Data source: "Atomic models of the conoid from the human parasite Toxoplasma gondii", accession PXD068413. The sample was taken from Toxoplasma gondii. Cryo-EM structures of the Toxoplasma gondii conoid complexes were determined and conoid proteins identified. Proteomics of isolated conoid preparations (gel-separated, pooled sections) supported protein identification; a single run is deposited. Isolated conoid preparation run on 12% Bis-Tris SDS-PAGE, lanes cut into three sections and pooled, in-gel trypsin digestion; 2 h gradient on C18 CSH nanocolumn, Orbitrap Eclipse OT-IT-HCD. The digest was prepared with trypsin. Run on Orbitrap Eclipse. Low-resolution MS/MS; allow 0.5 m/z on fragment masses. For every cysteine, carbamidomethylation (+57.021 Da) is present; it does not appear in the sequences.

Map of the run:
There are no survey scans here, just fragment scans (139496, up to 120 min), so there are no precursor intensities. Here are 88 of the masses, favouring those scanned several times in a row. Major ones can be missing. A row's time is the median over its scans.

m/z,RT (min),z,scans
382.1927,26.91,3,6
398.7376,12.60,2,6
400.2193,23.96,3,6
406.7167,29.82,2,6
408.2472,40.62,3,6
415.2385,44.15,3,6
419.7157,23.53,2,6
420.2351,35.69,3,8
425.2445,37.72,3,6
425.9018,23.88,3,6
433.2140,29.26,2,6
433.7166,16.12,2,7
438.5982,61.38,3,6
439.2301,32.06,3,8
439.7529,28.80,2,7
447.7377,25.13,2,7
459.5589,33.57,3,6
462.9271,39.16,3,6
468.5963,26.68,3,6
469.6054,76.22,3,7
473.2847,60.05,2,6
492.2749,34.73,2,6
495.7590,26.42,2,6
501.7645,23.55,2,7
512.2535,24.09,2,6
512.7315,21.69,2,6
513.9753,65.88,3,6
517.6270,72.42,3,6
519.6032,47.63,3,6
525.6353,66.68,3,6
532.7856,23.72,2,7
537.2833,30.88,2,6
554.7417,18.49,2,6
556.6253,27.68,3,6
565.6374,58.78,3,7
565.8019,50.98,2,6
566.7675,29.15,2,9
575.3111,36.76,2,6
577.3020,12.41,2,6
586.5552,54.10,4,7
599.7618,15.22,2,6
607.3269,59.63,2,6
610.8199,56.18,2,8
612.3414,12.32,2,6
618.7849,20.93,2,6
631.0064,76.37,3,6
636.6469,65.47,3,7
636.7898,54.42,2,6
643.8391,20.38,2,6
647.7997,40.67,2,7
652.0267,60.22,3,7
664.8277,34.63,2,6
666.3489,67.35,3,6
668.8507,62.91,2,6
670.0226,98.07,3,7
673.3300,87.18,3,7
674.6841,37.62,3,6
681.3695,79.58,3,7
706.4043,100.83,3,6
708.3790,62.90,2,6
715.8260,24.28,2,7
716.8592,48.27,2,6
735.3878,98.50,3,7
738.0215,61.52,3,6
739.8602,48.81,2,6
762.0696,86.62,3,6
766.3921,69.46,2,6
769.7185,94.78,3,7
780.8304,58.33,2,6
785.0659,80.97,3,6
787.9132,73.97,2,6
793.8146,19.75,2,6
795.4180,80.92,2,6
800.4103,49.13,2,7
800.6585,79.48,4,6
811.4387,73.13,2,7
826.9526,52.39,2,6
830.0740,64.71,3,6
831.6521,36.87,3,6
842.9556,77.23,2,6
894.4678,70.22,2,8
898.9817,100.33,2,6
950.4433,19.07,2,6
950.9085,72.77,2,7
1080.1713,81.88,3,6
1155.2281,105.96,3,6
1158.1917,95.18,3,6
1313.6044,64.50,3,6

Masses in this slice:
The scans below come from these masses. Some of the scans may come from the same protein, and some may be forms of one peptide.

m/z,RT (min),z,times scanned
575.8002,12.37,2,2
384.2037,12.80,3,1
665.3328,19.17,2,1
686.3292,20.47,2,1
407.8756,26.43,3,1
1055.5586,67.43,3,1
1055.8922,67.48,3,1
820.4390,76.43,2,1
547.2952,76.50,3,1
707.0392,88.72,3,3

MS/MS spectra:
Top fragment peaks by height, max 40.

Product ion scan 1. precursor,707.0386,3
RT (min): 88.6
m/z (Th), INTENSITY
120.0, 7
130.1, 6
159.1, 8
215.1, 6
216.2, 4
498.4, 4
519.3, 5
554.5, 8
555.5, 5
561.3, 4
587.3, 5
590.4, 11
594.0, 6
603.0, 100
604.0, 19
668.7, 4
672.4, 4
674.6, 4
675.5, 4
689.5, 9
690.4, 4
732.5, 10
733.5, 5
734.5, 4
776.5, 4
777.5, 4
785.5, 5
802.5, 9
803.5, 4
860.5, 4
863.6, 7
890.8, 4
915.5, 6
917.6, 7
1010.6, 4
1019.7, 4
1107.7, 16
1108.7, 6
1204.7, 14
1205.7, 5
Candidates, best first:
1. LQSSSDALLPPFSSVASLSGR - 0.99
From: Uncharacterized protein (TGRH88_080330, A0A7J6K5X0)
Assigned peaks: 603.0 = y(12)++, 1107.7 = y(11), 1204.7 = y(12), 590.4 = y(6), 689.5 = y(7), 802.5 = b(8), 554.5 = y(11)++, 863.6 = y(9), 120.0 = immonium F, 594.0 = y(12)-H2O++, 915.5 = b(9), 1108.7 = y(11) iso1, 215.1 = y(2)-NH3, 1205.7 = y(12) iso1, 785.5 = b(8)-NH3, 519.3 = y(5), 776.5 = y(8), 1010.6 = y(10), 690.4 = y(7) iso1, 803.5 = b(8) iso1

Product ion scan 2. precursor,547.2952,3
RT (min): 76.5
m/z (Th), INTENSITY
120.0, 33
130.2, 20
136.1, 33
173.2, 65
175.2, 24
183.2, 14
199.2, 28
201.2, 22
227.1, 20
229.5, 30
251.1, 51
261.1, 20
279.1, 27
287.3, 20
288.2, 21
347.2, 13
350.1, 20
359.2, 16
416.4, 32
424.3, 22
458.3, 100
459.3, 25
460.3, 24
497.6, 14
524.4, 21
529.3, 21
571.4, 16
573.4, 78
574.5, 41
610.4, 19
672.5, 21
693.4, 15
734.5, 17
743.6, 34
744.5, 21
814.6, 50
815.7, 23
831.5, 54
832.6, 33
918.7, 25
Candidates, best first:
1. SLSSIAYSPYIPSVR - 0.99
From: Uncharacterized protein (TGRH88_080330, A0A7J6K5X0)
Assigned peaks: 458.3 = y(4), 173.2 = a(2), 831.5 = y(7), 136.1 = immonium Y, 832.6 = y(7) iso1, 416.4 = y(7)++, 918.7 = y(8), 459.3 = y(4) iso1, 175.2 = y(1), 201.2 = b(2), 288.2 = b(3), 734.5 = y(6), 571.4 = y(5), 183.2 = b(2)-H2O, 347.2 = a(4)

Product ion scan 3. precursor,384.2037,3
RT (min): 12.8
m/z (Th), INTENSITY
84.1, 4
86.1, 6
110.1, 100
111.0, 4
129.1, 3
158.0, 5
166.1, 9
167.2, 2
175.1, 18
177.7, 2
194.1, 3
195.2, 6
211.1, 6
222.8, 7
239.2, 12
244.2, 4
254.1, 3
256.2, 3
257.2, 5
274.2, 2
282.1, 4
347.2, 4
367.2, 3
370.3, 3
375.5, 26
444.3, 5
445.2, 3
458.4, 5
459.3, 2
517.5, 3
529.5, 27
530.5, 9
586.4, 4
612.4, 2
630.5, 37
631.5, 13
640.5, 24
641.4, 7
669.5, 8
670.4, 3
Candidates, best first:
1. VSGHTPGAPTAR - 0.90
From: Uncharacterized protein (TGRH88_080330, A0A7J6K5X0)
Assigned peaks: 110.1 = immonium H, 175.1 = y(1), 669.5 = y(7), 444.3 = y(4), 244.2 = b(3), 347.2 = y(3), 670.4 = y(7) iso1

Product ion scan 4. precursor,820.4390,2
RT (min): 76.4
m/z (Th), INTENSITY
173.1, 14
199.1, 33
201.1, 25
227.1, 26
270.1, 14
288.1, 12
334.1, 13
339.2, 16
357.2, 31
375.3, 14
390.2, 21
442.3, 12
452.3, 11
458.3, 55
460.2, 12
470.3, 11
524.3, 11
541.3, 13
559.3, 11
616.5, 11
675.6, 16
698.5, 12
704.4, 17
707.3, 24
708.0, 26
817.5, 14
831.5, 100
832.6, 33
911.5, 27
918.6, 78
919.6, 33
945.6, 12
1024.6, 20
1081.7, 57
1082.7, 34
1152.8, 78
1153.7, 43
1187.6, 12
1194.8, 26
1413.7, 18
The same neutral mass as scan 2, at another charge and at about the same time. The peaks in common include scan 2's b(2), b(3), y(4), y(7) and y(8).
Candidates, best first:
1. SLSSIAYSPYIPSVR - 0.99
From: Uncharacterized protein (TGRH88_080330, A0A7J6K5X0)
Assigned peaks: 831.5 = y(7), 918.6 = y(8), 1152.8 = y(10), 1081.7 = y(9), 458.3 = y(4), 1153.7 = y(10) iso1, 1082.7 = y(9) iso1, 832.6 = y(7) iso1, 919.6 = y(8) iso1, 357.2 = b(4)-H2O, 201.1 = b(2), 704.4 = b(7)-H2O, 173.1 = a(2), 270.1 = b(3)-H2O, 375.3 = b(4), 541.3 = b(6)-H2O or y(9)++, 288.1 = b(3), 460.2 = a(5) or y(8)++, 470.3 = b(5)-H2O, 559.3 = b(6)

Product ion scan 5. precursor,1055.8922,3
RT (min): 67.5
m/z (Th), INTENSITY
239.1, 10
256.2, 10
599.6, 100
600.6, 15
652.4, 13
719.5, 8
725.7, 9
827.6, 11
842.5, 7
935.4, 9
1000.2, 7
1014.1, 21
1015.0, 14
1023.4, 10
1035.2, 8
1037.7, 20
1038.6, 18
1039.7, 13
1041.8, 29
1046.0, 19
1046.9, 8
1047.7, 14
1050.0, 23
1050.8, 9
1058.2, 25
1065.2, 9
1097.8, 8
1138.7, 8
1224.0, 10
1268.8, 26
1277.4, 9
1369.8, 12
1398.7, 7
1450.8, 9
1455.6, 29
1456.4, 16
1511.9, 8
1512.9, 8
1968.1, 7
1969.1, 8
Candidates, best first:
1. VRPNPRPPAPDGAQLSPFETPLQSPVGSPR as its M+1 isotope - 0.90
From: Uncharacterized protein (TGRH88_080330, A0A7J6K5X0)
Assigned peaks: 599.6 = b(11)++, 1455.6 = y(28)++, 1050.0 = precursor-H2O+++, 1014.1 = b(19)++, 1037.7 = y(10), 827.6 = y(8) or b(16)++, 256.2 = b(2), 239.1 = b(2)-NH3, 1277.4 = b(24)++, 1969.1 = y(19) iso1, 1511.9 = y(14), 1512.9 = y(14) iso1, 1138.7 = y(11), 1968.1 = y(19), 1398.7 = y(27)-NH3++

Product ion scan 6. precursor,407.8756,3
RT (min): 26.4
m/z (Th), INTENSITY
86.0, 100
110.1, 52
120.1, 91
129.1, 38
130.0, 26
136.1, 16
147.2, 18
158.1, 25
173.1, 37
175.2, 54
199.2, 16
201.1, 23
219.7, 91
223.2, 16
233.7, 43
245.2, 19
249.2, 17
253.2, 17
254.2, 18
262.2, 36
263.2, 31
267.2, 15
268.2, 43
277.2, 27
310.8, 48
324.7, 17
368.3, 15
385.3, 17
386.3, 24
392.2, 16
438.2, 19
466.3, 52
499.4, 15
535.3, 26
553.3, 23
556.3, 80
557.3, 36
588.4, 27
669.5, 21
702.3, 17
Candidates, best first:
1. DRGHSLFFSR - 0.99
From: Uncharacterized protein (TGRH88_080330, A0A7J6K5X0)
Assigned peaks: 86.0 = immonium L/I, 120.1 = immonium F, 556.3 = y(4), 175.2 = y(1), 110.1 = immonium H, 466.3 = b(4), 268.2 = b(5)-H2O++, 233.7 = b(4)++, 262.2 = y(2), 557.3 = y(4) iso1, 277.2 = b(5)++, 158.1 = y(1)-NH3, 553.3 = b(5), 669.5 = y(5), 245.2 = y(2)-NH3, 254.2 = b(2)-H2O, 324.7 = b(6)-H2O++

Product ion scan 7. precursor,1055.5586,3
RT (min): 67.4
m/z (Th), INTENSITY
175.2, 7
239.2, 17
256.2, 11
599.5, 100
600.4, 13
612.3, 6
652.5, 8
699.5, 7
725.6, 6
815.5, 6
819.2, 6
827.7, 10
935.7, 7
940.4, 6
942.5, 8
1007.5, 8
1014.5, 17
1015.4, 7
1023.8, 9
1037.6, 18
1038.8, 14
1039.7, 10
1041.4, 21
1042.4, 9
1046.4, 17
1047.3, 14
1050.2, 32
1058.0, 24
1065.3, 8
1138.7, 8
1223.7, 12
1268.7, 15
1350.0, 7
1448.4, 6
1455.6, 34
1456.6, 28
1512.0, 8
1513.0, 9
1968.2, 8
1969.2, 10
Candidates, best first:
1. VRPNPRPPAPDGAQLSPFETPLQSPVGSPR - 0.90
From: Uncharacterized protein (TGRH88_080330, A0A7J6K5X0)
Assigned peaks: 599.5 = b(11)++, 1455.6 = y(28)++, 1037.6 = y(10), 1014.5 = b(19)++, 239.2 = b(2)-NH3, 1038.8 = y(10) iso1, 256.2 = b(2), 1969.2 = y(19) iso1, 827.7 = b(16)++ or y(8), 1513.0 = y(14) iso1, 1512.0 = y(14), 1138.7 = y(11), 1968.2 = y(19), 1350.0 = y(26)++, 175.2 = y(1), 699.5 = y(7), 612.3 = y(6)

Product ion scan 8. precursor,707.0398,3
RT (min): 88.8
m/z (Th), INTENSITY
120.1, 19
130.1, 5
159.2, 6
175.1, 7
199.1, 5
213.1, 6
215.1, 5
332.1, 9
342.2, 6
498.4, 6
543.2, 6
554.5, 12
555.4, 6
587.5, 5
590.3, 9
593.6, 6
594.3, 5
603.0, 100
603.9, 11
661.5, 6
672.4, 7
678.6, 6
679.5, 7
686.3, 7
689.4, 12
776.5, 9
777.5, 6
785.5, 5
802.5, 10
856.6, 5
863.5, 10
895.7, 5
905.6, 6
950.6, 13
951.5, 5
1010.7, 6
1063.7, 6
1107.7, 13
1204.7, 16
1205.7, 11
Same precursor as scan 1 and at about the same time. Recurring here: scan 1's b(8), y(8), y(9), y(10), y(11), y(11)++, y(12) and y(12)++.
Candidates, best first:
1. LQSSSDALLPPFSSVASLSGR - 0.99
From: Uncharacterized protein (TGRH88_080330, A0A7J6K5X0)
Assigned peaks: 603.0 = y(12)++, 120.1 = immonium F, 1204.7 = y(12), 1107.7 = y(11), 554.5 = y(11)++, 689.4 = b(7) or y(7), 1205.7 = y(12) iso1, 802.5 = b(8), 863.5 = y(9), 590.3 = y(6) or a(6), 776.5 = y(8), 175.1 = y(1), 1010.7 = y(10), 215.1 = y(2)-NH3, 785.5 = b(8)-NH3

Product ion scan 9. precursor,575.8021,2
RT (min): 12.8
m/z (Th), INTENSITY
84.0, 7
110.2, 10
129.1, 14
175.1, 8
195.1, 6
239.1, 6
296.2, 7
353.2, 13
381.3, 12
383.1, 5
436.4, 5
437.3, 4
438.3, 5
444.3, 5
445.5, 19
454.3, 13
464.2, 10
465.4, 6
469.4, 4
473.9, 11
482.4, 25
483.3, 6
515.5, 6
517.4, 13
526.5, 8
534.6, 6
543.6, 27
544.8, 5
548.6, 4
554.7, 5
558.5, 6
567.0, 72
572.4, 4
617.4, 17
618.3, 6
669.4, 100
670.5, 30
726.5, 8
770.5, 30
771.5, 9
Same neutral mass as scan 3, at another charge and at about the same time. The peaks in common include that scan's y(1), y(4) and y(7).
Candidates, best first:
1. VSGHTPGAPTAR - 0.99
From: Uncharacterized protein (TGRH88_080330, A0A7J6K5X0)
Assigned peaks: 669.4 = y(7), 567.0 = precursor-H2O++, 670.5 = y(7) iso1, 770.5 = y(8), 482.4 = b(5), 445.5 = y(9)-H2O++, 517.4 = y(11)-H2O++, 353.2 = a(4), 454.3 = a(5) or y(9)++, 381.3 = b(4), 473.9 = y(10)-H2O++, 464.2 = b(5)-H2O, 110.2 = immonium H, 771.5 = y(8) iso1, 175.1 = y(1), 526.5 = y(11)++, 515.5 = y(5), 483.3 = b(5) iso1, 444.3 = y(4), 572.4 = y(6)

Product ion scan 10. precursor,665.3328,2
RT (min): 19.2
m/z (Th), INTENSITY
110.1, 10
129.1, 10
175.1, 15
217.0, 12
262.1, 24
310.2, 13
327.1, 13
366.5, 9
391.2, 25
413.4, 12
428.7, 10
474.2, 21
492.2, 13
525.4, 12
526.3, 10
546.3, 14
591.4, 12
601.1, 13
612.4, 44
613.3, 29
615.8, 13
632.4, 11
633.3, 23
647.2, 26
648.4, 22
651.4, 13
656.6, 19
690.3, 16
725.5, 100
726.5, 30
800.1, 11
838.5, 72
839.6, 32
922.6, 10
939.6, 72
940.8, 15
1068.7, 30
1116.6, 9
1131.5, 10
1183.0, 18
Candidates, best first:
1. M(+15.99)NETLLSAHAAR - 0.99
From: Uncharacterized protein (TGRH88_080330, A0A7J6K5X0)
Assigned peaks: 725.5 = y(7), 939.6 = y(9), 838.5 = y(8), 612.4 = y(6), 839.6 = y(8) iso1, 726.5 = y(7) iso1, 1068.7 = y(10), 391.2 = b(3), 262.1 = b(2), 474.2 = b(4)-H2O, 656.6 = precursor-H2O++, 175.1 = y(1), 940.8 = y(9) iso1, 492.2 = b(4), 525.4 = y(5), 110.1 = immonium H, 922.6 = y(9)-NH3

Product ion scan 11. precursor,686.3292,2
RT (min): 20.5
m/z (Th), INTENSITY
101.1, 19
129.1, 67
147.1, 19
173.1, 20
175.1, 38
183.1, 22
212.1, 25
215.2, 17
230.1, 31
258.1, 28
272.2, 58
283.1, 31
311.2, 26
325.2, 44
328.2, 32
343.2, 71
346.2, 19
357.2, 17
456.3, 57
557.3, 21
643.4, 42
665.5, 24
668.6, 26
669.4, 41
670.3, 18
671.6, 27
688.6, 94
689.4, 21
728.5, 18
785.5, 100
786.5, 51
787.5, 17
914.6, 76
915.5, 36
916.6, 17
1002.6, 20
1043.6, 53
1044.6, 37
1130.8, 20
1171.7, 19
Candidates, best first:
1. EAGAEEGGANTLPR - 0.99
From: Uncharacterized protein (TGRH88_080330, A0A7J6K5X0)
Assigned peaks: 785.5 = y(8), 914.6 = y(9), 272.2 = y(2), 1043.6 = y(10), 786.5 = y(8) iso1, 175.1 = y(1), 1044.6 = y(10) iso1, 915.5 = y(9) iso1, 230.1 = a(3), 258.1 = b(3), 671.6 = y(6), 311.2 = b(4)-H2O, 183.1 = b(2)-H2O, 173.1 = a(2), 1171.7 = y(12), 728.5 = y(7)

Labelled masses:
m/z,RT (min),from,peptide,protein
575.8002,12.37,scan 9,VSGHTPGAPTAR,Uncharacterized protein (A0A7J6K5X0)
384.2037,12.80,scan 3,VSGHTPGAPTAR,Uncharacterized protein (A0A7J6K5X0)
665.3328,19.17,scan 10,M(+15.99)NETLLSAHAAR,Uncharacterized protein (A0A7J6K5X0)
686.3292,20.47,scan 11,EAGAEEGGANTLPR,Uncharacterized protein (A0A7J6K5X0)
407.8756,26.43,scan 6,DRGHSLFFSR,Uncharacterized protein (A0A7J6K5X0)
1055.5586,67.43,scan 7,VRPNPRPPAPDGAQLSPFETPLQSPVGSPR,Uncharacterized protein (A0A7J6K5X0)
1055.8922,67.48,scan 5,VRPNPRPPAPDGAQLSPFETPLQSPVGSPR as its M+1 isotope,Uncharacterized protein (A0A7J6K5X0)
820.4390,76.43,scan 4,SLSSIAYSPYIPSVR,Uncharacterized protein (A0A7J6K5X0)
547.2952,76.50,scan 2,SLSSIAYSPYIPSVR,Uncharacterized protein (A0A7J6K5X0)
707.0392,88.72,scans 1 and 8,LQSSSDALLPPFSSVASLSGR,Uncharacterized protein (A0A7J6K5X0)

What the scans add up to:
- Scans 1, 2, 3, 4, 5, 6, 7, 8, 9, 10 and 11: 7 peptides of Uncharacterized protein (TGRH88_080330, A0A7J6K5X0). These scans cover residues 4-18, 91-141, 169-204 and 241-252 of its 1272 residues.